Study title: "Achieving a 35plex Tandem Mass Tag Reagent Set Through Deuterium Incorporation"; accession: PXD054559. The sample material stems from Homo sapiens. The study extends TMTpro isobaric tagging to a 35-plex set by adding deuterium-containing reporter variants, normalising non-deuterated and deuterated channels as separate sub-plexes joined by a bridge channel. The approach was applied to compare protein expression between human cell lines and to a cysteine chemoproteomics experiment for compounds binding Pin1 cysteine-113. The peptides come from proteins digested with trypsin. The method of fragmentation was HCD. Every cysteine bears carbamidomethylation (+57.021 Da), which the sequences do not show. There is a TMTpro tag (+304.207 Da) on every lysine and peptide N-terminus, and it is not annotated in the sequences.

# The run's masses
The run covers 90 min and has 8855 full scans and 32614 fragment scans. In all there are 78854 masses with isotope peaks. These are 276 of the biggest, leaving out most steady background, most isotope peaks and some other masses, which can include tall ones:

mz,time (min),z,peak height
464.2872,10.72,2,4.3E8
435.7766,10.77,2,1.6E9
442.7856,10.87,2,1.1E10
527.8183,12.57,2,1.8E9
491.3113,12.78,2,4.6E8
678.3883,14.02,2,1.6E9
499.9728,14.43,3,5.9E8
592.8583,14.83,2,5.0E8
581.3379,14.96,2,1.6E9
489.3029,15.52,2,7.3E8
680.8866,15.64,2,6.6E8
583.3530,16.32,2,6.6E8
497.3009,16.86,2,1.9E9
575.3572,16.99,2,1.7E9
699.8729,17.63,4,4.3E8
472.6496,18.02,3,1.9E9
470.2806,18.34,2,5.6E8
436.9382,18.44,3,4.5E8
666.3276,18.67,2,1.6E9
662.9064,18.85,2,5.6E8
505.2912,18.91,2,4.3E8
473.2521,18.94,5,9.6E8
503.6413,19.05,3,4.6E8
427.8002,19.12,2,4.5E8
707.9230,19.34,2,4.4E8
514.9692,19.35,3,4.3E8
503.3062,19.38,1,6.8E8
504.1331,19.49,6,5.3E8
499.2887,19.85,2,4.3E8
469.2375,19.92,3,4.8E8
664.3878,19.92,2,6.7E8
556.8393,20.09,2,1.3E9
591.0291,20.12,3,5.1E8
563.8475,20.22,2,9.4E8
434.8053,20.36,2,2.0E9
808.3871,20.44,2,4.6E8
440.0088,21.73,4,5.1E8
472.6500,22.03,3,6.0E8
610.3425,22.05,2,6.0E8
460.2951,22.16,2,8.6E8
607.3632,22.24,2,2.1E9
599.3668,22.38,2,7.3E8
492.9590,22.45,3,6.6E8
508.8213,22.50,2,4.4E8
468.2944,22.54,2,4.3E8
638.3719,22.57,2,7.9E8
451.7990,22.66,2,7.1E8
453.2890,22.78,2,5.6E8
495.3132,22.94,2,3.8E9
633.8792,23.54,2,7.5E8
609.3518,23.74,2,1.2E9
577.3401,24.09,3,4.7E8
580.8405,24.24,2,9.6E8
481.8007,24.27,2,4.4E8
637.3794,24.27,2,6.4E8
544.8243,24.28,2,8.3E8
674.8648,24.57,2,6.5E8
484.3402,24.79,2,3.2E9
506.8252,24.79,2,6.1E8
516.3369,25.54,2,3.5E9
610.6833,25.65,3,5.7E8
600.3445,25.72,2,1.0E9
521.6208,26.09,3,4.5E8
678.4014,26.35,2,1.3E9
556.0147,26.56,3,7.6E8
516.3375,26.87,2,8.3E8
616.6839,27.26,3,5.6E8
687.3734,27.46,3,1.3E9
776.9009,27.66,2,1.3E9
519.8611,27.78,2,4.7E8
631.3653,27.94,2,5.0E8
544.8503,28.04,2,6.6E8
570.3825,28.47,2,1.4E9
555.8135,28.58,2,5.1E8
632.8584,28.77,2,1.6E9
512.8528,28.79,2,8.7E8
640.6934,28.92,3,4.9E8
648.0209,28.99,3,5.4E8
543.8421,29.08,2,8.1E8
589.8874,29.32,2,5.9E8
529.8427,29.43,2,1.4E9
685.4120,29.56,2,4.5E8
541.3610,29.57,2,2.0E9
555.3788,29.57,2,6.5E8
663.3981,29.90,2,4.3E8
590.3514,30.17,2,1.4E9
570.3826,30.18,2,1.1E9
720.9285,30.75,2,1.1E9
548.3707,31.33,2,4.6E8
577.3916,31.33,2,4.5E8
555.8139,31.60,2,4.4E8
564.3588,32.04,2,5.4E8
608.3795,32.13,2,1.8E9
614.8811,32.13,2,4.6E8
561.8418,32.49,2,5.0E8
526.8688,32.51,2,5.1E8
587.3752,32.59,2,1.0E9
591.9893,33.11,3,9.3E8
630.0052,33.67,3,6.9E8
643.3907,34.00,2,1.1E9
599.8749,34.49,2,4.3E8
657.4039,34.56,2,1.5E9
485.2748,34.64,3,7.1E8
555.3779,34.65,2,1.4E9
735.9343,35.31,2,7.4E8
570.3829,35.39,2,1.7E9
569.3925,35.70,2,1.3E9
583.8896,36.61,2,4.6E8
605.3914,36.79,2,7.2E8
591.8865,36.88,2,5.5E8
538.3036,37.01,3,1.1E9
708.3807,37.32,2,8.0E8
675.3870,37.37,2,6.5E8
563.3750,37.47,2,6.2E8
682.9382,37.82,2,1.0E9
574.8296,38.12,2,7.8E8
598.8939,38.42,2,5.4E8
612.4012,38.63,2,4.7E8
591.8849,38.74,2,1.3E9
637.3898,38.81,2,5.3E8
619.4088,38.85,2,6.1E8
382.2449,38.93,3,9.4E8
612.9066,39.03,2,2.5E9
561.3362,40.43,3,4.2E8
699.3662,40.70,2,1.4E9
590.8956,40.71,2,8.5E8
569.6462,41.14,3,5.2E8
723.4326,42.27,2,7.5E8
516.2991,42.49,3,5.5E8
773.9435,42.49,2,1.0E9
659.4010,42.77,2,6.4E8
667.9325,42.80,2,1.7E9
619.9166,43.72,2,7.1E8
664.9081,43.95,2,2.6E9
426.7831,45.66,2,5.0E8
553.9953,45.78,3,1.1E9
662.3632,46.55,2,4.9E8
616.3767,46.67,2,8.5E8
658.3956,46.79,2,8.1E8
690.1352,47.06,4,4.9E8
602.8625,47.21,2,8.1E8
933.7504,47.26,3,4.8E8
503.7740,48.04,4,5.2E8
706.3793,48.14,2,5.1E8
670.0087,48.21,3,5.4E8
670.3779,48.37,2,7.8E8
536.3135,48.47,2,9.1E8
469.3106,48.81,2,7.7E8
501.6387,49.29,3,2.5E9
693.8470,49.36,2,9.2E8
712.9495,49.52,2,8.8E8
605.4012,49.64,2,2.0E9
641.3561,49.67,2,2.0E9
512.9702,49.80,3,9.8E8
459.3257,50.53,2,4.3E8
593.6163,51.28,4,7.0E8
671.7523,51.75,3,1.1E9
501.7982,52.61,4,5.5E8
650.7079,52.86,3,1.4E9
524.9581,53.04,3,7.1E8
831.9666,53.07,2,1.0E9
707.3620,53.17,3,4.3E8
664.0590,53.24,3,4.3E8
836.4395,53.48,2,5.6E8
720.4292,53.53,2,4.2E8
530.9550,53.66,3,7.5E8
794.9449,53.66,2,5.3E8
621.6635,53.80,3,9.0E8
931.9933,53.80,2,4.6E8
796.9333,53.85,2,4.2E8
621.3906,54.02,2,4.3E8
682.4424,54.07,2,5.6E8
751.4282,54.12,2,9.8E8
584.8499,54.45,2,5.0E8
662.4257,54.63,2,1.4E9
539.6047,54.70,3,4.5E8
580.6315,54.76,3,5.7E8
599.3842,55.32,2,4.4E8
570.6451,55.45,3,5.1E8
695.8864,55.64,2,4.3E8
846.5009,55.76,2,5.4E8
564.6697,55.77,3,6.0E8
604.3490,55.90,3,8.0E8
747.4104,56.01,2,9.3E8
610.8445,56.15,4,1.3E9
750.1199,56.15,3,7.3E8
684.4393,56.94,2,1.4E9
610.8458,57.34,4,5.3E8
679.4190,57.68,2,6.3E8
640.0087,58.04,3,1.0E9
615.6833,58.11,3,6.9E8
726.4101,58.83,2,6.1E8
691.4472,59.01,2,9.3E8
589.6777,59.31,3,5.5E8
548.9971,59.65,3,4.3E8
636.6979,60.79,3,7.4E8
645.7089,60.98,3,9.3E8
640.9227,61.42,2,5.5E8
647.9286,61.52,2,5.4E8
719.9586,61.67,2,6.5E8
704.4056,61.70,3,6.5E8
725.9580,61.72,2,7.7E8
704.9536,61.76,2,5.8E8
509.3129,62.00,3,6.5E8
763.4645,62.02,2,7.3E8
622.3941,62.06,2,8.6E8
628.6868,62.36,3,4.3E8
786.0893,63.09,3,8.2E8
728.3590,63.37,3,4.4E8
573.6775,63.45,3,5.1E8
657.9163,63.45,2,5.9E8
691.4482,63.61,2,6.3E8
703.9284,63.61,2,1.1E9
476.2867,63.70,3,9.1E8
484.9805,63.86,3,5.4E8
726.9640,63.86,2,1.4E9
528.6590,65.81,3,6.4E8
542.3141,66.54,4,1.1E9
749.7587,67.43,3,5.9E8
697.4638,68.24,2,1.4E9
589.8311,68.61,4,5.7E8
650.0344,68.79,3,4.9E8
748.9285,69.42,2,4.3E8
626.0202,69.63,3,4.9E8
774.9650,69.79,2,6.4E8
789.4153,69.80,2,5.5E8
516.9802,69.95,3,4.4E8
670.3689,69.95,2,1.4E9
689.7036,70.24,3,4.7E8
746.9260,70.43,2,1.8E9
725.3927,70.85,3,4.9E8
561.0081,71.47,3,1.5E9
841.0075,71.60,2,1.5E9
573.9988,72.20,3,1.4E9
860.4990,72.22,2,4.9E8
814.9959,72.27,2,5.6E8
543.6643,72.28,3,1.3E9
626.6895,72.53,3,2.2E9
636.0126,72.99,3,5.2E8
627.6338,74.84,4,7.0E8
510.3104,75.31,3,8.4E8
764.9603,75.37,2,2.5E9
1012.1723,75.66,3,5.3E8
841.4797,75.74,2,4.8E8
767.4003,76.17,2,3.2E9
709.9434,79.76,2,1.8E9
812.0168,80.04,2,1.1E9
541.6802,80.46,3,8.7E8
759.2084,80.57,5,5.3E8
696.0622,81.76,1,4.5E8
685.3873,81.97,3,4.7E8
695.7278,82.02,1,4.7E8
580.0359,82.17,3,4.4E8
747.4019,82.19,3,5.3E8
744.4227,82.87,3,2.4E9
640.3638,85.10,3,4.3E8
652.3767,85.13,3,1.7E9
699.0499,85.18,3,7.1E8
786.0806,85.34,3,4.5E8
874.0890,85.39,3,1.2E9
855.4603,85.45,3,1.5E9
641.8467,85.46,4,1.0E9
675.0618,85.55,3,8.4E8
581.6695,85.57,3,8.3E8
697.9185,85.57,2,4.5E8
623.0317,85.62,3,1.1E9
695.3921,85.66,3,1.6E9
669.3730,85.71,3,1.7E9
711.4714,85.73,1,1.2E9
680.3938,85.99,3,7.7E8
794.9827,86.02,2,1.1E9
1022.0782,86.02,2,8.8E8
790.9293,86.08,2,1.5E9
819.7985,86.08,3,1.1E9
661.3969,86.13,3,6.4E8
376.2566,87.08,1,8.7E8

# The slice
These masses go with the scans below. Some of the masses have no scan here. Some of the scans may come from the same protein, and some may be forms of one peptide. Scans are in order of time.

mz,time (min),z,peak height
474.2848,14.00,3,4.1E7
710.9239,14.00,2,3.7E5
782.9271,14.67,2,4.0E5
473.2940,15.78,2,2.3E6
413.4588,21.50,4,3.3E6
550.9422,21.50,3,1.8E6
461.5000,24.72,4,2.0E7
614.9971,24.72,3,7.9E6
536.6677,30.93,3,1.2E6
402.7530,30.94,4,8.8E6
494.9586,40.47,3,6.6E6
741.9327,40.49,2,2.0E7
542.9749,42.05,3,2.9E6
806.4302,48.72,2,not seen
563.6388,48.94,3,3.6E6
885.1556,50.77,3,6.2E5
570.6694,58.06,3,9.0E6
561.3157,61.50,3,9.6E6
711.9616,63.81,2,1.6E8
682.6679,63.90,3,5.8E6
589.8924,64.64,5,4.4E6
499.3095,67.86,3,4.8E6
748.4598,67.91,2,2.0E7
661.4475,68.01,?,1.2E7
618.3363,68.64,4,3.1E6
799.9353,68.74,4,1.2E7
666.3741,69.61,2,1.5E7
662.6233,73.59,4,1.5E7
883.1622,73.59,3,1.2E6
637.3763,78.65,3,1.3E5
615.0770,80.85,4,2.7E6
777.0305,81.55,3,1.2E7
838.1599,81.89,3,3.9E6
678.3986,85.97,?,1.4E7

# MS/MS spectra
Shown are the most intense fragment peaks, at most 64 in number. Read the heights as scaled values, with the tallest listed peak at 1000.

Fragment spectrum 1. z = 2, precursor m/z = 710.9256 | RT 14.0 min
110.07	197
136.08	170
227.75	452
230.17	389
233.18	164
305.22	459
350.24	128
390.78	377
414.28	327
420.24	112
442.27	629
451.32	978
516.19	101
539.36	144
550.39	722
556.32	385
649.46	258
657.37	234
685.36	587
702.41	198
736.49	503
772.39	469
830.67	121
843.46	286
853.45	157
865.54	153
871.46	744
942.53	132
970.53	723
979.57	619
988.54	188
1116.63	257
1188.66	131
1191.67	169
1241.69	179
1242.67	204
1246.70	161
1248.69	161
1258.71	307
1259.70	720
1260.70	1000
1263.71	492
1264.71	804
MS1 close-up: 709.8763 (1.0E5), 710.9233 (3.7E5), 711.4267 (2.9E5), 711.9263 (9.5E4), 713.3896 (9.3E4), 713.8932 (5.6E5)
What each peak is: 451.32 y(1) +K, 550.39 y(2) +V, 649.46 y(3) +V, 736.49 y(4) +S, 979.57 y(6) +NE, 442.27 b(1) +H, 556.32 b(2) +N, 685.36 b(3) +E, 772.39 b(4) +S, 871.46 b(5) +V, 970.53 b(6) +V, 853.45 b(5)-H2O, 414.28 a(1), 657.37 a(3), 843.46 a(5), 942.53 a(6), 702.41 p-NH3 2+, 110.07 imm H, 305.22 intact tag
Top hit: HNESVVK, probability 0.99
Source protein: 26S proteasome non-ATPase regulatory subunit 14 (PSMD14, O00487)

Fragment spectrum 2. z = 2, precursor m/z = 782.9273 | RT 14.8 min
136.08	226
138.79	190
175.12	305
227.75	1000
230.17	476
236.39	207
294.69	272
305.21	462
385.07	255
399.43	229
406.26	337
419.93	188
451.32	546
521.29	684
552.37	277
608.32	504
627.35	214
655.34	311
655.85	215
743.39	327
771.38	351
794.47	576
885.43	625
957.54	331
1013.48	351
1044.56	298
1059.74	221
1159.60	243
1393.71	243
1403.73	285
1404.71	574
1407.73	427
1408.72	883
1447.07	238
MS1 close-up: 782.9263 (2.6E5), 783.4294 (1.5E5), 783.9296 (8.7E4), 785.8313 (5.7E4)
What each peak is: 451.32 y(1) +K, 552.37 y(2) +T, 794.47 y(4) +NQ, 957.54 y(5) +Y, 1044.56 y(6) +S, 1159.60 y(7) +D, 406.26 b(1) +T, 521.29 b(2) +D, 608.32 b(3) +S, 771.38 b(4) +Y, 885.43 b(5) +N, 1013.48 b(6) +Q, 743.39 a(4), 136.08 imm Y, 305.21 intact tag
Top hit: TDSYNQTK, probability 0.99
Source protein: Cytoskeleton-associated protein 2-like (CKAP2L, Q8IYA6)

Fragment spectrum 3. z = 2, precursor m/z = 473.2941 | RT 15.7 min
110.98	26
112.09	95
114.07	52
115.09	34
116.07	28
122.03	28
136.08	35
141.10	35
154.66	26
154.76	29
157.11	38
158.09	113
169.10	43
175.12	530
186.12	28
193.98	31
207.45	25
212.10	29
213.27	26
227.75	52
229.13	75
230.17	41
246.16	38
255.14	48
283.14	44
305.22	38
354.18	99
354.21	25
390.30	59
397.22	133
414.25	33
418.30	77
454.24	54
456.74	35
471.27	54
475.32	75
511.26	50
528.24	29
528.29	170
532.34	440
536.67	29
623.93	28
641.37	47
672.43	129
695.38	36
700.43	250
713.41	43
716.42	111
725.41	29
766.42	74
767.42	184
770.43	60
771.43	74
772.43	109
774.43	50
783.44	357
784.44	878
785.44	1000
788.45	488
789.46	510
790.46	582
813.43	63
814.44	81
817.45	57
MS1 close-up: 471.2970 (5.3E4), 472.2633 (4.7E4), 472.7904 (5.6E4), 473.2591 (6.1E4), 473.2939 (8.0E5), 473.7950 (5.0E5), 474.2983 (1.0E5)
What each peak is: 175.12 y(1) +R, 246.16 y(2) +A, 414.25 y(4) +PA, 471.27 y(5) +G, 528.29 y(6) +G, 418.30 b(1) +L, 475.32 b(2) +G, 532.34 b(3) +G, 700.43 b(5) +PA, 157.11 y(1)-H2O, 158.09 y(1)-NH3, 229.13 y(2)-NH3, 397.22 y(4)-NH3, 454.24 y(5)-NH3, 511.26 y(6)-NH3, 390.30 a(1), 672.43 a(5), 212.10 internal GGP, 283.14 internal GGPA, 112.09 imm R-NH3, 305.22 intact tag
Top hit: LGGPAAR, probability 0.95
Source protein: Phospholipase DDHD1 (DDHD1, Q8NEL9)

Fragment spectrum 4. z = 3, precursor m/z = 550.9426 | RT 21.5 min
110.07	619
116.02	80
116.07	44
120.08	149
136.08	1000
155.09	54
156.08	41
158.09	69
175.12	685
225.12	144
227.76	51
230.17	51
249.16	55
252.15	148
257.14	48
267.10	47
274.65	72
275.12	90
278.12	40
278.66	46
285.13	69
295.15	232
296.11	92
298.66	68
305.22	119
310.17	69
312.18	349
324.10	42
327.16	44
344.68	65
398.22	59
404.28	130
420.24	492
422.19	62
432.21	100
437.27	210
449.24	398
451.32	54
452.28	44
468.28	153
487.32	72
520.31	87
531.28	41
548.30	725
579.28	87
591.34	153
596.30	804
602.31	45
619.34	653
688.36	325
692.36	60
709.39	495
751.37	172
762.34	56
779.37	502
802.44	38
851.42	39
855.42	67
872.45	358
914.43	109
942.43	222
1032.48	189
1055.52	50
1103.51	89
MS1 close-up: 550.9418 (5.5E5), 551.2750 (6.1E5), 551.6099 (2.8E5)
What each peak is: 175.12 y(1) +R, 312.18 y(2) +H, 449.24 y(3) +H, 225.12 y(3) 2+, 596.30 y(4) +F, 298.66 y(4) 2+, 709.39 y(5) +I, 872.45 y(6) +Y, 1032.48 y(7) +C, 1103.51 y(8) +A, 420.24 b(1) +D, 548.30 b(2) +Q, 619.34 b(3) +A, 779.37 b(4) +C, 942.43 b(5) +Y, 1055.52 b(6) +I, 158.09 y(1)-NH3, 295.15 y(2)-NH3, 432.21 y(3)-NH3, 579.28 y(4)-NH3, 692.36 y(5)-NH3, 855.42 y(6)-NH3, 531.28 b(2)-NH3, 602.31 b(3)-NH3, 762.34 b(4)-NH3, 520.31 a(2), 591.34 a(3), 751.37 a(4), 914.43 a(5), 257.14 internal FH-CO, 275.12 internal HH, 285.13 internal FH, 296.11 internal CY-CO, 324.10 internal CY, 398.22 internal IFH, 422.19 internal FHH, 110.07 imm H, 120.08 imm F, 136.08 imm Y, 305.22 intact tag
Top hit: DQACYIFHHR, probability 0.99
Source protein: Large ribosomal subunit protein mL37 (MRPL37, Q9BZE1)

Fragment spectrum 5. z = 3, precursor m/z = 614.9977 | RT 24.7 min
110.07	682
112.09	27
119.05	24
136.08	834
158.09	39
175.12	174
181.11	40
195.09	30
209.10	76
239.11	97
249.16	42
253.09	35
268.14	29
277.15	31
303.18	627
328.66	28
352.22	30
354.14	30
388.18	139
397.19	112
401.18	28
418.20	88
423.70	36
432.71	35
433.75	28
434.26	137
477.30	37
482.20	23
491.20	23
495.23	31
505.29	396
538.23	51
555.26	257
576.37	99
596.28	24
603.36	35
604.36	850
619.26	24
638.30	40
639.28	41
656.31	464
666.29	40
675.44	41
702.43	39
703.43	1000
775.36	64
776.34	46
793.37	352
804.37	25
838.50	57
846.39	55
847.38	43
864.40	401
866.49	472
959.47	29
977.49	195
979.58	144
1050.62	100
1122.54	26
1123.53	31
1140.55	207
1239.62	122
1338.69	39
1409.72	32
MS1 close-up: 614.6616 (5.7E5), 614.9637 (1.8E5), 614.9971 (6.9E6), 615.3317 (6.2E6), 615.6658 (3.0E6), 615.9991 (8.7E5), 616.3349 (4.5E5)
What each peak is: 175.12 y(1) +R, 303.18 y(3) +GA, 418.20 y(4) +D, 555.26 y(5) +H, 656.31 y(6) +T, 328.66 y(6) 2+, 793.37 y(7) +H, 397.19 y(7) 2+, 864.40 y(8) +A, 432.71 y(8) 2+, 977.49 y(9) +L, 1140.55 y(10) +Y, 1239.62 y(11) +V, 1338.69 y(12) +V, 1409.72 y(13) +A, 434.26 b(1) +E, 505.29 b(2) +A, 604.36 b(3) +V, 703.43 b(4) +V, 866.49 b(5) +Y, 979.58 b(6) +L, 1050.62 b(7) +A, 158.09 y(1)-NH3, 401.18 y(4)-NH3, 538.23 y(5)-NH3, 638.30 y(6)-H2O, 639.28 y(6)-NH3, 775.36 y(7)-H2O, 776.34 y(7)-NH3, 388.18 y(7)-H2O 2+, 846.39 y(8)-H2O, 847.38 y(8)-NH3, 423.70 y(8)-H2O 2+, 959.47 y(9)-H2O, 1122.54 y(10)-H2O, 1123.53 y(10)-NH3, 477.30 a(2), 576.37 a(3), 675.44 a(4), 838.50 a(5), 181.11 internal AH-CO, 209.10 internal AH, 239.11 internal HT, 249.16 internal YL-CO, 253.09 internal HD, 277.15 internal YL, 354.14 internal THD, 491.20 internal HTHD, 110.07 imm H, 112.09 imm R-NH3, 136.08 imm Y
Top hit: EAVVYLAHTHDGAR, probability 0.99
Source protein: Pumilio homolog 3 (PUM3, Q15397)

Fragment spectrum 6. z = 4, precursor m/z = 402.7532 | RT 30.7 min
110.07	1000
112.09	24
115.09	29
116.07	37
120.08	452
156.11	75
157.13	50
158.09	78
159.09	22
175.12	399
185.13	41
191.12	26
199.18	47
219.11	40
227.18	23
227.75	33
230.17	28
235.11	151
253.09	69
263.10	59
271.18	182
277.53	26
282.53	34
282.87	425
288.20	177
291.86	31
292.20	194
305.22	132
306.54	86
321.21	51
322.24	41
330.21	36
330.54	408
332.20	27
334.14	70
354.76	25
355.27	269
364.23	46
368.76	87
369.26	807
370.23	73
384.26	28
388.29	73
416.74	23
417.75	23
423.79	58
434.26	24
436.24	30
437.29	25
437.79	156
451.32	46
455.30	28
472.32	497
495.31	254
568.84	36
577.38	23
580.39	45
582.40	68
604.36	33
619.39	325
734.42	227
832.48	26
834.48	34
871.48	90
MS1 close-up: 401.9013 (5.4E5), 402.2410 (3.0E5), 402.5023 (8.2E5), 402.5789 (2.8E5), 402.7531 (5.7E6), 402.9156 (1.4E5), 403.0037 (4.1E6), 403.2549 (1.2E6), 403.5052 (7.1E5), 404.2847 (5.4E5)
What each peak is: 175.12 y(1) +R, 288.20 y(2) +I, 472.32 y(4) +AI, 619.39 y(5) +F, 734.42 y(6) +D, 871.48 y(7) +H, 436.24 y(7) 2+, 369.26 b(1) 2+ +K, 437.79 b(2) 2+ +H, 292.20 b(2) 3+, 495.31 b(3) 2+ +D, 330.54 b(3) 3+, 568.84 b(4) 2+ +F, 604.36 b(5) 2+ +A, 158.09 y(1)-NH3, 271.18 y(2)-NH3, 384.26 y(3)-NH3, 455.30 y(4)-NH3, 157.13 internal AI-CO, 185.13 internal AI, 191.12 internal FA-CO, 199.18 internal II-CO, 219.11 internal FA, 227.18 internal II, 235.11 internal DF-CO, 253.09 internal HD, 263.10 internal DF, 332.20 internal FAI, 334.14 internal DFA, 110.07 imm H, 112.09 imm R-NH3, 120.08 imm F, 305.22 intact tag
Top hit: KHDFAIIR, probability 0.99
Source protein: 2-oxoadipate dehydrogenase complex component E1 (DHTKD1, Q96HY7)

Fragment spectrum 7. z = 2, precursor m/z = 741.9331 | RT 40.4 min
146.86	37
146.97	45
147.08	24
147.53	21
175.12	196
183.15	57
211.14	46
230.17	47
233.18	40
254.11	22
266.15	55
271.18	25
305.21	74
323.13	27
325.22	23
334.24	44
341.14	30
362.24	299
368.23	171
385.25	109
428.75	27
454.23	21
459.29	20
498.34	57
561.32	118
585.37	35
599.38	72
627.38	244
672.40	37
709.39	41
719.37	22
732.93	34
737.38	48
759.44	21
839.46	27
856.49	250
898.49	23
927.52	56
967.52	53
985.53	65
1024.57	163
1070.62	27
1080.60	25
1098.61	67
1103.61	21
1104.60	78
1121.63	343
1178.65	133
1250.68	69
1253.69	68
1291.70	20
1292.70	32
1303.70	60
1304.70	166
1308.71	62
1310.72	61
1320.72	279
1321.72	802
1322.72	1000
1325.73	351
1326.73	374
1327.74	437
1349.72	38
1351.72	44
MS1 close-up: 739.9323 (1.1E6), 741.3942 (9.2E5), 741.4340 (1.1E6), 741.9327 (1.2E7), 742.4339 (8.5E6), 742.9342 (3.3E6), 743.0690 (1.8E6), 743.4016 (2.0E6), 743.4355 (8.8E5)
What each peak is: 175.12 y(1) +R, 385.25 y(3) +PI, 498.34 y(4) +L, 585.37 y(5) +S, 672.40 y(6) +S, 759.44 y(7) +S, 856.49 y(8) +P, 428.75 y(8) 2+, 927.52 y(9) +A, 1024.57 y(10) +P, 1121.63 y(11) +P, 561.32 y(11) 2+, 362.24 b(1) +G, 459.29 b(2) +P, 627.38 b(4) +PA, 898.49 b(7) +PSS, 985.53 b(8) +S, 1098.61 b(9) +L, 271.18 y(2)-NH3, 368.23 y(3)-NH3, 839.46 y(8)-NH3, 1103.61 y(11)-H2O, 1104.60 y(11)-NH3, 967.52 b(8)-H2O, 1080.60 b(9)-H2O, 334.24 a(1), 599.38 a(4), 1070.62 a(9), 732.93 p-H2O 2+, 266.15 internal PPA, 305.21 intact tag
Top hit: GPPAPSSSLPIR, probability 0.99
Source protein: RNA polymerase II subunit A C-terminal domain phosphatase (CTDP1, Q9Y5B0)

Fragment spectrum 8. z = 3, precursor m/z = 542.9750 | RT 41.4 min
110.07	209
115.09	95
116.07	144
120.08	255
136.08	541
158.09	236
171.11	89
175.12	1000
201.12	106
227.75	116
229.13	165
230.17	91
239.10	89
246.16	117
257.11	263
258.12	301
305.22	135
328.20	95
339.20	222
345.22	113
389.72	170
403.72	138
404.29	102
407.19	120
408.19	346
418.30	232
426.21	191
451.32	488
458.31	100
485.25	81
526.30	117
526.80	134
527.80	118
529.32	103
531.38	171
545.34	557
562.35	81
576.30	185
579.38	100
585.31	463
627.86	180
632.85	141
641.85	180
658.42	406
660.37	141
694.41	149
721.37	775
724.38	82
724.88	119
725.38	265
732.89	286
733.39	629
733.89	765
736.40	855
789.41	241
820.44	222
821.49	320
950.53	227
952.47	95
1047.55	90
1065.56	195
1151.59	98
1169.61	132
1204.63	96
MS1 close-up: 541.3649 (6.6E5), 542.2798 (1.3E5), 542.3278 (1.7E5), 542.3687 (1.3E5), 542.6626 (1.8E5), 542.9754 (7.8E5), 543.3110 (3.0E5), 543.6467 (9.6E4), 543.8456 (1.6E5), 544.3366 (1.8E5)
What each peak is: 175.12 y(1) +R, 246.16 y(2) +A, 345.22 y(3) +V, 458.31 y(4) +L, 545.34 y(5) +S, 658.42 y(6) +L, 821.49 y(7) +Y, 950.53 y(8) +E, 1065.56 y(9) +D, 339.20 b(3) 2+ +TRD, 403.72 b(4) 2+ +E, 485.25 b(5) 2+ +Y, 1169.61 b(7) +LS, 585.31 b(7) 2+, 641.85 b(8) 2+ +L, 158.09 y(1)-NH3, 229.13 y(2)-NH3, 328.20 y(3)-NH3, 1047.55 y(9)-H2O, 1204.63 y(10)-NH3, 660.37 b(3)-NH3, 789.41 b(4)-NH3, 952.47 b(5)-NH3, 1151.59 b(7)-H2O, 576.30 b(7)-H2O 2+, 632.85 b(8)-H2O 2+, 171.11 internal VA, 201.12 internal LS, 136.08 imm Y, 305.22 intact tag
Top hit: TRDEYLSLVAR, probability 0.99
Source protein: Mediator of RNA polymerase II transcription subunit 15 (MED15, Q96RN5)

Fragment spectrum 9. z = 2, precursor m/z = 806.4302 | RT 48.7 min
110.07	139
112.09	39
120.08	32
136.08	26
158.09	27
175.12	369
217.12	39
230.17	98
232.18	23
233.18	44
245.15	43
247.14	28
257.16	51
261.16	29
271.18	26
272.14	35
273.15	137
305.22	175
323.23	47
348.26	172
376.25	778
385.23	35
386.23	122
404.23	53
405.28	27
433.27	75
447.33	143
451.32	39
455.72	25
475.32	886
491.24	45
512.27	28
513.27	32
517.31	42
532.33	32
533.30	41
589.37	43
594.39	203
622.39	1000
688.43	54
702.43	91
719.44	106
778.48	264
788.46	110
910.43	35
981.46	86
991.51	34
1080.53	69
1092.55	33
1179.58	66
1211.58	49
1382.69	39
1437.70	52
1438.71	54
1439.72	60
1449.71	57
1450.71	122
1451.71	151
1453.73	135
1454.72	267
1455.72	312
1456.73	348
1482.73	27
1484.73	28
What each peak is: 175.12 y(1) +R, 532.33 y(4) +MIL, 702.43 y(6) +AV, 991.51 y(8) +CE, 1092.55 y(9) +T, 1179.58 y(10) +S, 433.27 b(1) +Q, 910.43 b(5), 981.46 b(6) +A, 1080.53 b(7) +V, 1211.58 b(8) +M, 158.09 y(1)-NH3, 271.18 y(2)-NH3, 405.28 a(1), 112.09 imm R-NH3, 305.22 intact tag
Top hit: QSTCEAVMILR, probability 0.90
Source protein: Pre-B-cell leukemia transcription factor 1 (PBX1, P40424) (or a close relative)

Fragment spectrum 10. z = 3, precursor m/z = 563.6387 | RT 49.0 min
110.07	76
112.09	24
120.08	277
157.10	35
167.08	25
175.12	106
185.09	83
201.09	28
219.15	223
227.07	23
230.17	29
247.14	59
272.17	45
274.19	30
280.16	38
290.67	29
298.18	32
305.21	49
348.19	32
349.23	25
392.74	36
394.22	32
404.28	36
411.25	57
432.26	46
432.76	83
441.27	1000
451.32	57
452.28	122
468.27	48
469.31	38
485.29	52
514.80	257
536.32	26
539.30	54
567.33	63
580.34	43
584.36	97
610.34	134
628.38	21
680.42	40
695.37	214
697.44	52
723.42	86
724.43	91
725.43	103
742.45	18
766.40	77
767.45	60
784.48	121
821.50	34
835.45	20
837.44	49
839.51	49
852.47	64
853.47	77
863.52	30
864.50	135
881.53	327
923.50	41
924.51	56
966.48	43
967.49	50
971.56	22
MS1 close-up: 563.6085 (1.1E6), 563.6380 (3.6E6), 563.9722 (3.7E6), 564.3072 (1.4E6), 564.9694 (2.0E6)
What each peak is: 175.12 y(1) +R, 274.19 y(2) +V, 411.25 y(3) +H, 539.30 y(4) +Q, 610.34 y(5) +A, 723.42 y(6) +L, 852.47 y(7) +E, 923.50 y(8) +A, 452.28 b(1) +F, 580.34 b(2) +Q, 695.37 b(3) +D, 766.40 b(4) +A, 837.44 b(5) +A, 966.48 b(6) +E, 394.22 y(3)-NH3, 110.07 imm H, 112.09 imm R-NH3, 120.08 imm F, 305.21 intact tag, 967.49 b(6) isotope
Top hit: FQDAAELAQHVR, probability 0.99
Source protein: Zinc finger protein 580 (ZNF580, Q9UK33)

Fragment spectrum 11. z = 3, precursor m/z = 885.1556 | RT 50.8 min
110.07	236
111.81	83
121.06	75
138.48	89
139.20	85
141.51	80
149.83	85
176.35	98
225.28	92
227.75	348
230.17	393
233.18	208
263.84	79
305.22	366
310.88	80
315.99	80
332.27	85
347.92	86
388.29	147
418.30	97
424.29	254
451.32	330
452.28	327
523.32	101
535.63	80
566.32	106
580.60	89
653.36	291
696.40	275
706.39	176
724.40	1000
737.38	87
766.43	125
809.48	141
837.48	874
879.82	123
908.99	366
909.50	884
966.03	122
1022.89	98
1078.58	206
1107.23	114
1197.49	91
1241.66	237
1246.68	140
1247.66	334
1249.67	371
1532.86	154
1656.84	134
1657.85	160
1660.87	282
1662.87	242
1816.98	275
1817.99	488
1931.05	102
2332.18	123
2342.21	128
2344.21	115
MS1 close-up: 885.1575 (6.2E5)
What each peak is: 451.32 y(1) +K, 1078.58 y(8), 766.43 y(12) 2+, 1816.98 y(15) +PST, 908.99 y(15) 2+, 452.28 b(1) +F, 566.32 b(2) +N, 653.36 b(3) +S, 724.40 b(4) +A, 837.48 b(5) +I, 706.39 b(4)-H2O, 424.29 a(1), 696.40 a(4), 809.48 a(5), 305.22 intact tag, 1817.99 y(15) isotope
Top hit: FNSAIPSTPSIRPNGTSGNK, probability 0.90
Source protein: Cytoskeleton-associated protein 2-like (CKAP2L, Q8IYA6)

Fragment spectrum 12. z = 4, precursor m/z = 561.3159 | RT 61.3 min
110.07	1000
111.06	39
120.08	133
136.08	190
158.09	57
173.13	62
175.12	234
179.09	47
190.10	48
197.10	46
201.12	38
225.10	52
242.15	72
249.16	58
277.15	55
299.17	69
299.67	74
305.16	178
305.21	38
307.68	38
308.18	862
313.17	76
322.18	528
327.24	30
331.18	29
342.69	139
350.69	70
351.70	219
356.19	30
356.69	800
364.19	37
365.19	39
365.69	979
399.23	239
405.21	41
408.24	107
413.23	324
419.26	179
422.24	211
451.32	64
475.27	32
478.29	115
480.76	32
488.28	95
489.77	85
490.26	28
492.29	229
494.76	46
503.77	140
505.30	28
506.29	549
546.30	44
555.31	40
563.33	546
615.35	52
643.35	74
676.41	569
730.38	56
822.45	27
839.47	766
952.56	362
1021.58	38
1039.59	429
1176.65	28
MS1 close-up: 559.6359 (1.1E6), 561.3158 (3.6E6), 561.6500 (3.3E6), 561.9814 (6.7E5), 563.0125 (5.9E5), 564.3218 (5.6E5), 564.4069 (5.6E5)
What each peak is: none made
Top hit: none found

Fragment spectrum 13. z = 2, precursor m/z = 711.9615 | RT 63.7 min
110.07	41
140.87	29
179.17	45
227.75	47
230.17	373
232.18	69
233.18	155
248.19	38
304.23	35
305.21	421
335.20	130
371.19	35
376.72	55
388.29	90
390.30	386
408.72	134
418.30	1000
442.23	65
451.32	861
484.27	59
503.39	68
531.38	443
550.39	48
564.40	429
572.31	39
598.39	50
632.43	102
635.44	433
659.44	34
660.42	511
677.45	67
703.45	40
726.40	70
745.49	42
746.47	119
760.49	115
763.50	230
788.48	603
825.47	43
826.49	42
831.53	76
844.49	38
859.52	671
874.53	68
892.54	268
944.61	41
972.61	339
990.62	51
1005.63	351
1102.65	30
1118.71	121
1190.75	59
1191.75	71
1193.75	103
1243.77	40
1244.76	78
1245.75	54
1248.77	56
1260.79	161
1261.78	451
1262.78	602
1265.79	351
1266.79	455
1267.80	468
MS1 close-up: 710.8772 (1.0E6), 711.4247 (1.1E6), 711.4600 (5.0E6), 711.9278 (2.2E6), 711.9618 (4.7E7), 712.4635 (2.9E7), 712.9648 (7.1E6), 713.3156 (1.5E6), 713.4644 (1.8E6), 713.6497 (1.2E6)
What each peak is: 451.32 y(1) +K, 564.40 y(2) +L, 635.44 y(3) +A, 763.50 y(4) +Q, 892.54 y(5) +E, 1005.63 y(6) +L, 418.30 b(1) +L, 531.38 b(2) +L, 660.42 b(3) +E, 788.48 b(4) +Q, 859.52 b(5) +A, 972.61 b(6) +L, 745.49 y(4)-H2O, 746.47 y(4)-NH3, 874.53 y(5)-H2O, 390.30 a(1), 503.39 a(2), 632.43 a(3), 760.49 a(4), 831.53 a(5), 944.61 a(6), 703.45 p-NH3 2+, 371.19 internal LEQ, 442.23 internal LEQA, 305.21 intact tag
Top hit: LLEQALK, probability 0.98
Source protein: DnaJ homolog subfamily C member 2 (DNAJC2, Q99543)

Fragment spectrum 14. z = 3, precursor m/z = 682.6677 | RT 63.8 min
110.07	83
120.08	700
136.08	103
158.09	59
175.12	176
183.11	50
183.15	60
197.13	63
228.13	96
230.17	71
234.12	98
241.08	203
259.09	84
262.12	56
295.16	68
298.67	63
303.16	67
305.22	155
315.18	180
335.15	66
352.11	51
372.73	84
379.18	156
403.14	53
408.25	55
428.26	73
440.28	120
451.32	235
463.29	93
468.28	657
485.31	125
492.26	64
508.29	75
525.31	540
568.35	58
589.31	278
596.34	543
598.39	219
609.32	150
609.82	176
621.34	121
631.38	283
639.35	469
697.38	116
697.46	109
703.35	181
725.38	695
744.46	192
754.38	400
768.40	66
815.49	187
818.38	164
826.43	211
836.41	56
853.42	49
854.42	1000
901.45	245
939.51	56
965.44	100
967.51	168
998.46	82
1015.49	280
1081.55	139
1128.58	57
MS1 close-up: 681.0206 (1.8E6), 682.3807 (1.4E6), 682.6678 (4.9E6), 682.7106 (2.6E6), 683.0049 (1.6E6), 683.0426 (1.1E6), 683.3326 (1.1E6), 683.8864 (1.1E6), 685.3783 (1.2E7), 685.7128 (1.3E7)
What each peak is: 175.12 y(1) +R, 379.18 y(3) +GM[Oxidation], 492.26 y(4) +L, 589.31 y(5) +P, 295.16 y(5) 2+, 703.35 y(6) +N, 818.38 y(7) +D, 965.44 y(8) +F, 468.28 b(1) +Y, 596.34 b(2) +Q, 725.38 b(3) +E, 854.42 b(4) +E, 967.51 b(5) +L, 1081.55 b(6) +N, 158.09 y(1)-NH3, 315.18 y(3)-CH4SO, 428.26 y(4)-CH4SO, 525.31 y(5)-CH4SO, 639.35 y(6)-CH4SO, 754.38 y(7)-CH4SO, 901.45 y(8)-CH4SO, 1015.49 y(9)-CH4SO, 1128.58 y(10)-CH4SO, 836.41 b(4)-H2O, 440.28 a(1), 568.35 a(2), 697.38 a(3), 826.43 a(4), 939.51 a(5), 228.13 internal LN, 234.12 internal NF-CO, 241.08 internal EE-H2O, 259.09 internal EE, 262.12 internal NF, 120.08 imm F, 136.08 imm Y, 305.22 intact tag
Top hit: YQEELNFDNPLGM[Oxidation]R, probability 0.99
Source protein: Ubiquitin carboxyl-terminal hydrolase 15 (USP15, Q9Y4E8)

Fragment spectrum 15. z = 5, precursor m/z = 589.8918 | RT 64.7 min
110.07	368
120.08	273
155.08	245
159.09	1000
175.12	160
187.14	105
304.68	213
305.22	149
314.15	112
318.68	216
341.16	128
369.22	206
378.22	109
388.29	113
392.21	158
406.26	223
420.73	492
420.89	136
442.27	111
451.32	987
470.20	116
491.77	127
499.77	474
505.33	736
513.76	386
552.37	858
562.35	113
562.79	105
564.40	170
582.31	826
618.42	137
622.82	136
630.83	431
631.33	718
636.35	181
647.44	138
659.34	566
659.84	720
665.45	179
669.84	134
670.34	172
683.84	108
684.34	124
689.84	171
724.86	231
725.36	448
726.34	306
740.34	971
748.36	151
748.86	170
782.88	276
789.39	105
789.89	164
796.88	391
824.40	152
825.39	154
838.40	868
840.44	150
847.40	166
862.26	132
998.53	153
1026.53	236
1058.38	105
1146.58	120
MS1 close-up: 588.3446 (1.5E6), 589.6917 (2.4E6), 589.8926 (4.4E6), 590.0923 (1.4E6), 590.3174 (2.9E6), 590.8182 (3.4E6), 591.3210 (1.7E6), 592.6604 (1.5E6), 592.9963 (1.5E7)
What each peak is: 175.12 y(1) +R, 369.22 y(3) +PP, 582.31 y(10) 2+, 630.83 y(11) 2+ +P, 420.89 y(11) 3+, 659.34 y(12) 2+ +G, 724.86 y(13) 2+ +M, 789.39 y(14) 2+ +E, 442.27 b(1) +H, 636.35 b(3) +GH, 318.68 b(3) 2+, 392.21 b(4) 2+ +F, 840.44 b(5) +G, 420.73 b(5) 2+, 1026.53 b(6) +W, 513.76 b(6) 2+, 683.84 b(9) 2+ +PGW, 748.36 b(10) 2+ +E, 1146.58 y(10)-NH3, 998.53 a(6), 470.20 internal PGWE, 110.07 imm H, 120.08 imm F, 159.09 imm W, 305.22 intact tag, 631.33 y(11) 2+ isotope, 659.84 y(12) 2+ isotope, 684.34 b(9) 2+ isotope, 725.36 y(13) 2+ isotope, 748.86 b(10) 2+ isotope, 789.89 y(14) 2+ isotope
Top hit: HGHFGWPGWEMGPPGNWSPRPPR selected as M+2, probability 0.99
Source protein: Sequestosome-1 (SQSTM1, Q13501)

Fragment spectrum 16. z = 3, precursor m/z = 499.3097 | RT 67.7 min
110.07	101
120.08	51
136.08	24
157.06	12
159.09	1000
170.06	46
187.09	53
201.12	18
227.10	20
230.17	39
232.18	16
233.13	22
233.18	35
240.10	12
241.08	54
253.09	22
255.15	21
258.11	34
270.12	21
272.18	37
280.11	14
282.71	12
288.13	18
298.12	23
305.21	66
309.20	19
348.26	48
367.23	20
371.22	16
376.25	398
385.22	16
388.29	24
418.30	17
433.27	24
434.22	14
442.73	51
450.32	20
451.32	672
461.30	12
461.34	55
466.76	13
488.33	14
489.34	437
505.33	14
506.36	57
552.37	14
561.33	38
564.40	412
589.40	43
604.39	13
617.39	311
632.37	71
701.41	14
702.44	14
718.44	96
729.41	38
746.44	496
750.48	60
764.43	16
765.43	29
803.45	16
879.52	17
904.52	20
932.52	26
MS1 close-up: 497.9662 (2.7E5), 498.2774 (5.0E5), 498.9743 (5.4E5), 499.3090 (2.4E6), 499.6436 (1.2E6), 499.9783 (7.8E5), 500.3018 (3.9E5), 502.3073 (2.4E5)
What each peak is: 451.32 y(1) +K, 564.40 y(2) +L, 282.71 y(2) 2+, 750.48 y(3) +W, 879.52 y(4) +E, 376.25 b(1) +A, 489.34 b(2) +I, 617.39 b(3) +Q, 746.44 b(4) +E, 932.52 b(5) +W, 367.23 y(3)-NH3 2+, 729.41 b(4)-NH3, 348.26 a(1), 461.34 a(2), 589.40 a(3), 718.44 a(4), 904.52 a(5), 240.10 internal QE-H2O, 258.11 internal QE, 159.09 imm W, 305.21 intact tag
Top hit: AIQEWLK, probability 0.99
Source protein: Triokinase/FMN cyclase (TKFC, Q3LXA3)

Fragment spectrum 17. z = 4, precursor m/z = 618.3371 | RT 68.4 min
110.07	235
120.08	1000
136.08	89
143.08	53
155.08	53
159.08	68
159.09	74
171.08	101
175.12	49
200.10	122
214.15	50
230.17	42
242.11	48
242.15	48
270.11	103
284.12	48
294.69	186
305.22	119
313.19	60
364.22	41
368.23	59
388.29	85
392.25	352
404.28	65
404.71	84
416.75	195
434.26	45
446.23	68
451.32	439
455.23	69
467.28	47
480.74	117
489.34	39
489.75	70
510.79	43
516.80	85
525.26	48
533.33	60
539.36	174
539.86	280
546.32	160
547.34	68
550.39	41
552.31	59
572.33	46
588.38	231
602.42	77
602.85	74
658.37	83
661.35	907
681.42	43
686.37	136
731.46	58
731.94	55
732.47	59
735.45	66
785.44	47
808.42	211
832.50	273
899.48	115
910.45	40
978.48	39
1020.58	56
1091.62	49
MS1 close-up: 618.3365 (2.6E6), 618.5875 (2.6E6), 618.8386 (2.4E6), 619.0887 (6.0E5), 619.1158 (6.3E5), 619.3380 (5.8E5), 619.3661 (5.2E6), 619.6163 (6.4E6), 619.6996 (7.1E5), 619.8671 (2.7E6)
What each peak is: 451.32 y(1) +K, 588.38 y(2) +H, 294.69 y(2) 2+, 735.45 y(3) +F, 368.23 y(3) 2+, 832.50 y(4) +P, 416.75 y(4) 2+, 467.28 y(5) 2+ +T, 1020.58 y(6) +S, 510.79 y(6) 2+, 1091.62 y(7) +A, 602.85 y(8) 2+ +L, 392.25 b(1) +S, 546.32 b(3) +PG, 661.35 b(4) +D, 808.42 b(5) +F, 658.37 y(9)-NH3 2+, 978.48 b(7)-H2O, 143.08 internal AA, 155.08 internal PG, 159.08 internal SA, 200.10 internal AQ, 214.15 internal QL-CO, 242.15 internal QL, 270.11 internal PGD, 313.19 internal AQL, 110.07 imm H, 120.08 imm F, 305.22 intact tag
Top hit: SPGDFTSAAQLASTPFHK, probability 0.99
Source protein: Mitotic checkpoint serine/threonine-protein kinase BUB1 (BUB1, O43683)

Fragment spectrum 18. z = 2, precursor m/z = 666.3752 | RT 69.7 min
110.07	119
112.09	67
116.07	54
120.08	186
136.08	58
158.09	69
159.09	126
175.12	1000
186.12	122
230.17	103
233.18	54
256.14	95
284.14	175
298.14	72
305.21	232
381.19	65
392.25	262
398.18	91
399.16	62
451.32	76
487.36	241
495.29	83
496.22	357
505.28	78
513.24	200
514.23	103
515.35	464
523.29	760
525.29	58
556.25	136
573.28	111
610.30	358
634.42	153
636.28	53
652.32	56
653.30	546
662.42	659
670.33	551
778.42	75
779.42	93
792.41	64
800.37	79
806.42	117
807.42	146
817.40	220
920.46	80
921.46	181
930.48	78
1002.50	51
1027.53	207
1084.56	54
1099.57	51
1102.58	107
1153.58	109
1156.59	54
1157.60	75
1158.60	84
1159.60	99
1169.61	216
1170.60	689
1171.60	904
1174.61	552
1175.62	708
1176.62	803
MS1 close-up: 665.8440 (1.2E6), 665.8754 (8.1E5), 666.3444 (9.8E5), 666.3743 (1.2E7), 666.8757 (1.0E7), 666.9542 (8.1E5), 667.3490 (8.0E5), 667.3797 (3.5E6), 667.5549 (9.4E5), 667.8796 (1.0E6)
What each peak is: 175.12 y(1) +R, 573.28 y(4) +PWD, 670.33 y(5) +P, 817.40 y(6) +F, 930.48 y(7) +I, 515.35 b(2) +PI, 662.42 b(3) +F, 158.09 y(1)-NH3, 556.25 y(4)-NH3, 652.32 y(5)-H2O, 653.30 y(5)-NH3, 800.37 y(6)-NH3, 487.36 a(2), 634.42 a(3), 381.19 internal PPW, 399.16 internal PWD, 496.22 internal PPWD, 112.09 imm R-NH3, 120.08 imm F, 159.09 imm W, 305.21 intact tag
Top hit: PIFPPWDR, probability 0.99
Source protein: Large ribosomal subunit protein mL37 (MRPL37, Q9BZE1)

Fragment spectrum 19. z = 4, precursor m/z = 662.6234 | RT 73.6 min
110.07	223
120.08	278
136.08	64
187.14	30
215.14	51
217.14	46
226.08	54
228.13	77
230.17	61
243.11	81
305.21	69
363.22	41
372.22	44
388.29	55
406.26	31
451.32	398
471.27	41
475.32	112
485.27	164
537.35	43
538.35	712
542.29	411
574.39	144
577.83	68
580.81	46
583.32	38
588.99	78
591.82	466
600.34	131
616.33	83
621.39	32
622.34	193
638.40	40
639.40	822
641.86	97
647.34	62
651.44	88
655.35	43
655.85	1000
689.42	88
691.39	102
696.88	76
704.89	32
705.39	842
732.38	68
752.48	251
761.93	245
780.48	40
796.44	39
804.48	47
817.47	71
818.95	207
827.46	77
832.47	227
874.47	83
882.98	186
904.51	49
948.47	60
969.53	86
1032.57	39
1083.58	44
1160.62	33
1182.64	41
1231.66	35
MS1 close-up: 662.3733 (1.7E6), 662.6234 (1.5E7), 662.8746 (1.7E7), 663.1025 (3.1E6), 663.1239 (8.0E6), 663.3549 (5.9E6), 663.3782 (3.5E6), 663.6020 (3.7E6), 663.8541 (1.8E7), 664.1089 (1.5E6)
What each peak is: 451.32 y(1) +K, 538.35 y(2) +S, 639.40 y(3) +T, 752.48 y(4) +I, 406.26 b(1) +T, 622.34 b(3) +SE, 832.47 b(5) +PL, 969.53 b(6) +H, 485.27 b(6) 2+, 1083.58 b(7) +N, 542.29 b(7) 2+, 1182.64 b(8) +V, 591.82 b(8) 2+, 655.85 b(9) 2+ +Q, 705.39 b(10) 2+ +V, 761.93 b(11) 2+ +L, 818.95 b(12) 2+ +N, 882.98 b(13) 2+ +Q, 621.39 y(3)-H2O, 583.32 b(8)-NH3 2+, 647.34 b(9)-NH3 2+, 696.88 b(10)-NH3 2+, 874.47 b(13)-NH3 2+, 804.48 a(5), 187.14 internal IT-CO, 215.14 internal IT, 228.13 internal VQ, 243.11 internal NQ, 110.07 imm H, 305.21 intact tag
Top hit: TSEPLHNVQVLNQMITSK, probability 0.99
Source protein: Mitotic checkpoint serine/threonine-protein kinase BUB1 (BUB1, O43683)

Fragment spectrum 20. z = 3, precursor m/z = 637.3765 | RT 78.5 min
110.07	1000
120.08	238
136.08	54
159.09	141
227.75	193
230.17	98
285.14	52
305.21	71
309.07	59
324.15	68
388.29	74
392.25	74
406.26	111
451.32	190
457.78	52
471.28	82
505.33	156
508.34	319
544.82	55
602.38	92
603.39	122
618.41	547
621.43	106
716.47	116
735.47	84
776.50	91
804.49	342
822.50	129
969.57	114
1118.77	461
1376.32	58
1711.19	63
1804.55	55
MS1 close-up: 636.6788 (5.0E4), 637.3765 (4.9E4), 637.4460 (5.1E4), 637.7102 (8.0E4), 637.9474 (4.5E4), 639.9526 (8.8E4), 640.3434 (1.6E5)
What each peak is: 451.32 y(1) +K, 508.34 y(2) +G, 621.43 y(3) +L, 735.47 y(4) +N, 822.50 y(5) +S, 969.57 y(6) +F, 392.25 b(1) +S, 505.33 b(2) +L, 618.41 b(3) +L, 804.49 b(4) +W, 471.28 b(5) 2+ +H, 544.82 b(6) 2+ +F, 776.50 a(4), 285.14 internal HF, 324.15 internal WH, 110.07 imm H, 120.08 imm F, 159.09 imm W, 305.21 intact tag
Top hit: SLLWHFSNLGK, probability 0.99
Source protein: Asparagine synthetase domain-containing protein 1 (ASNSD1, Q9NWL6)

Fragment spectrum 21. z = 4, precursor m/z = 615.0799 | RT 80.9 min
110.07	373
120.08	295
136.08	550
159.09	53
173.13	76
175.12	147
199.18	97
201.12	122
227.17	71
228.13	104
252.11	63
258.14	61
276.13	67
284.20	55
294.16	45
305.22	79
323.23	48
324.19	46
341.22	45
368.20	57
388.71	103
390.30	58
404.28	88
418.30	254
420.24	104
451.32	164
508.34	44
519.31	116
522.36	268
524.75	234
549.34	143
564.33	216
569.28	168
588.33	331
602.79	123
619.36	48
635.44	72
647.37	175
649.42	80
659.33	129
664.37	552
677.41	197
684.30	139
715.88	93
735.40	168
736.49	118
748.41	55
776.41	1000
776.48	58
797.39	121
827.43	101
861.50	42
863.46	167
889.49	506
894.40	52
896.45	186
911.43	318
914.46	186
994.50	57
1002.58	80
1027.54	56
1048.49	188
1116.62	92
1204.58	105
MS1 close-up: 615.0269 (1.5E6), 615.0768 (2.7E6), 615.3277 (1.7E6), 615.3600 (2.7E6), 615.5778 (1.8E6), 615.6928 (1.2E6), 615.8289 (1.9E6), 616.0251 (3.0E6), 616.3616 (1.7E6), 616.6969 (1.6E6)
What each peak is: 175.12 y(1) +R, 569.28 y(4) +QHE, 684.30 y(5) +D, 797.39 y(6) +I, 911.43 y(7) +N, 1048.49 y(8) +H, 524.75 y(8) 2+, 1204.58 y(10) +GV, 602.79 y(10) 2+, 659.33 y(11) 2+ +L, 715.88 y(12) 2+ +L, 418.30 b(1) +I, 549.34 b(2) +M, 664.37 b(3) +D, 827.43 b(4) +Y, 914.46 b(5) +S, 1027.54 b(6) +L, 894.40 y(7)-NH3, 896.45 b(5)-H2O, 390.30 a(1), 173.13 internal SL-CO, 199.18 internal LL-CO, 201.12 internal SL, 227.17 internal LL, 228.13 internal NI, 252.11 internal HN, 284.20 internal LLG, 294.16 internal GVH, 110.07 imm H, 136.08 imm Y, 305.22 intact tag
Top hit: IMDYSLLLGVHNIDQHER, probability 0.99
Source protein: Phosphatidylinositol 4-phosphate 5-kinase type-1 gamma (PIP5K1C, O60331)

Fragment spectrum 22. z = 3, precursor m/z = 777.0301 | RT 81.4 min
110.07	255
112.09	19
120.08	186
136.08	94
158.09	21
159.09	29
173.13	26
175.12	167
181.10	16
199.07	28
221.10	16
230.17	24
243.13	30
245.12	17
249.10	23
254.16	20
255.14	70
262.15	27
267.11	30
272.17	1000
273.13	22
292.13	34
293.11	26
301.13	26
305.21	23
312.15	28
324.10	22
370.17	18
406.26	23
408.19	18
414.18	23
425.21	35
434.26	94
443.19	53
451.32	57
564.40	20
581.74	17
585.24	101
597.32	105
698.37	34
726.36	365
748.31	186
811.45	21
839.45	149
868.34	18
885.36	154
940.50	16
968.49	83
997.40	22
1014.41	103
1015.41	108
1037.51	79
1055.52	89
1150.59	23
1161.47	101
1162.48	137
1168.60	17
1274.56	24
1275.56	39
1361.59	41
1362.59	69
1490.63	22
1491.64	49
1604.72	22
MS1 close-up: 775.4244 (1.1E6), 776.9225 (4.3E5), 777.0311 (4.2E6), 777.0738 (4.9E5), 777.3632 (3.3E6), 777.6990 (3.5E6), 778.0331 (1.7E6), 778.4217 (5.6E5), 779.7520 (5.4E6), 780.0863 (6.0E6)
What each peak is: 175.12 y(1) +R, 262.15 y(2) +S, 425.21 y(3) +Y, 585.24 y(4) +C, 748.31 y(5) +Y, 885.36 y(6) +H, 443.19 y(6) 2+, 1014.41 y(7) +E, 1161.47 y(8) +F, 1274.56 y(9) +L, 1361.59 y(10) +S, 1490.63 y(11) +E, 434.26 b(1) +E, 597.32 b(2) +Y, 726.36 b(3) +E, 839.45 b(4) +L, 968.49 b(5) +E, 1055.52 b(6) +S, 1168.60 b(7) +L, 158.09 y(1)-NH3, 245.12 y(2)-NH3, 408.19 y(3)-NH3, 868.34 y(6)-NH3, 1037.51 b(6)-H2O, 1150.59 b(7)-H2O, 406.26 a(1), 698.37 a(3), 811.45 a(4), 940.50 a(5), 243.13 internal EL, 249.10 internal EH-H2O, 267.11 internal EH, 273.13 internal HY-CO, 293.11 internal YE, 301.13 internal HY, 324.10 internal YC, 414.18 internal FEH, 110.07 imm H, 112.09 imm R-NH3, 120.08 imm F, 136.08 imm Y, 305.21 intact tag, 1015.41 y(7) isotope, 1162.48 y(8) isotope
Top hit: EYELESLFEHYCYSR, probability 0.99
Source protein: Xaa-Pro dipeptidase (PEPD, P12955)

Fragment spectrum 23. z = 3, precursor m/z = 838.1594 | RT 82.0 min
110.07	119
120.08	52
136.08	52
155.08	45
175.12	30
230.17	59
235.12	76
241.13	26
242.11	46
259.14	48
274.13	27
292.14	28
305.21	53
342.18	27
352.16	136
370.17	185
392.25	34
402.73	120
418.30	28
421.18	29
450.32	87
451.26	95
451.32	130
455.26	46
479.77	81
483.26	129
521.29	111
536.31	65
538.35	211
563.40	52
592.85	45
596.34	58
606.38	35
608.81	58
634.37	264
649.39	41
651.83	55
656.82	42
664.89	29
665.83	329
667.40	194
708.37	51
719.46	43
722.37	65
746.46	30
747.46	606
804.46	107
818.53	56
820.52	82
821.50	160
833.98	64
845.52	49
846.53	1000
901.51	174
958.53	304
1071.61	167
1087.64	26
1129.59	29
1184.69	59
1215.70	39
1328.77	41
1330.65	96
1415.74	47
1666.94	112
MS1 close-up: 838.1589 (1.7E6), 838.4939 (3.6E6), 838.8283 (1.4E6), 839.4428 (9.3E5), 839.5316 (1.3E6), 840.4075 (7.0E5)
What each peak is: 451.32 y(1) +K, 538.35 y(2) +S, 667.40 y(3) +E, 804.46 y(4) +H, 402.73 y(4) 2+, 901.51 y(5) +P, 451.26 y(5) 2+, 958.53 y(6) +G, 479.77 y(6) 2+, 1071.61 y(7) +L, 536.31 y(7) 2+, 1184.69 y(8) +I, 592.85 y(8) 2+, 649.39 y(9) 2+ +L, 1666.94 y(13), 833.98 y(13) 2+, 392.25 b(1) +S, 521.29 b(2) +E, 634.37 b(3) +L, 747.46 b(4) +L, 846.53 b(5) +V, 1087.64 b(8) +PGS, 1215.70 b(9) +Q, 1328.77 b(10) +L, 606.38 a(3), 719.46 a(4), 818.53 a(5), 155.08 internal PG, 235.12 internal PH, 242.11 internal PGS, 292.14 internal GPH, 370.17 internal PGSQ, 421.18 internal GPHE, 483.26 internal PGSQL, 596.34 internal PGSQLI, 110.07 imm H, 305.21 intact tag
Top hit: SELLVPGSQLILGPHESK, probability 0.99
Source protein: Ribonucleases P/MRP protein subunit POP1 (POP1, Q99575)

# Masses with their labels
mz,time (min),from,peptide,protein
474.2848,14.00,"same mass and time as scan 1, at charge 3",HNESVVK,PSMD14
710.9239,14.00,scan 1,HNESVVK,PSMD14
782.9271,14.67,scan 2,TDSYNQTK,CKAP2L
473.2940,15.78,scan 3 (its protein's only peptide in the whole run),LGGPAAR,DDHD1 (rests on one peptide)
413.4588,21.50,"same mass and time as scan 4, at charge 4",DQACYIFHHR,MRPL37
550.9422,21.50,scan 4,DQACYIFHHR,MRPL37
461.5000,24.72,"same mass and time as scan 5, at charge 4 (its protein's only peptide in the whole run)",EAVVYLAHTHDGAR,PUM3 (rests on one peptide)
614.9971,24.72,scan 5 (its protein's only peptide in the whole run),EAVVYLAHTHDGAR,PUM3 (rests on one peptide)
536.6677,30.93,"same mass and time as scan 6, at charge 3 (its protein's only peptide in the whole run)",KHDFAIIR,DHTKD1 (rests on one peptide)
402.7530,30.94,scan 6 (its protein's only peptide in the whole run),KHDFAIIR,DHTKD1 (rests on one peptide)
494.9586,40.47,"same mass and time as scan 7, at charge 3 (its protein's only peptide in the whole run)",GPPAPSSSLPIR,CTDP1 (rests on one peptide)
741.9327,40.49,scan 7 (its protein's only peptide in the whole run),GPPAPSSSLPIR,CTDP1 (rests on one peptide)
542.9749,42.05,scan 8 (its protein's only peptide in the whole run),TRDEYLSLVAR,MED15 (rests on one peptide)
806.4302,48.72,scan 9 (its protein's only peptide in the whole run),QSTCEAVMILR,PBX1 (or a close relative) (rests on one peptide)
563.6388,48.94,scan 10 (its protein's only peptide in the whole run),FQDAAELAQHVR,ZNF580 (rests on one peptide)
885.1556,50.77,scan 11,FNSAIPSTPSIRPNGTSGNK,CKAP2L
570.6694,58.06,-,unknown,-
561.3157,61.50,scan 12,unknown,-
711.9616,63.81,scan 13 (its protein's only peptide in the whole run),LLEQALK,DNAJC2 (rests on one peptide)
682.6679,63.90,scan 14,YQEELNFDNPLGM[Oxidation]R,USP15
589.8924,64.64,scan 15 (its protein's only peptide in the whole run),HGHFGWPGWEMGPPGNWSPRPPR selected as M+2,SQSTM1 (rests on one peptide)
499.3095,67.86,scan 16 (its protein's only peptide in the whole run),AIQEWLK,TKFC (rests on one peptide)
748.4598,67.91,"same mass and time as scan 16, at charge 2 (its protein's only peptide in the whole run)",AIQEWLK,TKFC (rests on one peptide)
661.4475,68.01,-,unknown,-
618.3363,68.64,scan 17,SPGDFTSAAQLASTPFHK,BUB1
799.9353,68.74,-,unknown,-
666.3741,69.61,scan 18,PIFPPWDR,MRPL37
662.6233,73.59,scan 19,TSEPLHNVQVLNQMITSK,BUB1
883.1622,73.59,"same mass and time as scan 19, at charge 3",TSEPLHNVQVLNQMITSK,BUB1
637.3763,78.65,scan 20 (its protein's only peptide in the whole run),SLLWHFSNLGK,ASNSD1 (rests on one peptide)
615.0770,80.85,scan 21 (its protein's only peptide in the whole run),IMDYSLLLGVHNIDQHER,PIP5K1C (rests on one peptide)
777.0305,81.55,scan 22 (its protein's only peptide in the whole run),EYELESLFEHYCYSR,PEPD (rests on one peptide)
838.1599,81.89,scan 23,SELLVPGSQLILGPHESK,POP1
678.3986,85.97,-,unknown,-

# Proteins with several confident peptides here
- Scans 2 and 11: 2 peptides of Cytoskeleton-associated protein 2-like (CKAP2L, Q8IYA6). These scans cover residues 211-218 and 386-405 of its 745 residues.
- Scans 4 and 18: 2 peptides of Large ribosomal subunit protein mL37 (MRPL37, Q9BZE1). These scans cover residues 73-80 and 101-110 of its 423 residues.
- Scans 17 and 19: 2 peptides of Mitotic checkpoint serine/threonine-protein kinase BUB1 (BUB1, O43683). These scans cover residues 158-175 and 596-613 of its 1085 residues.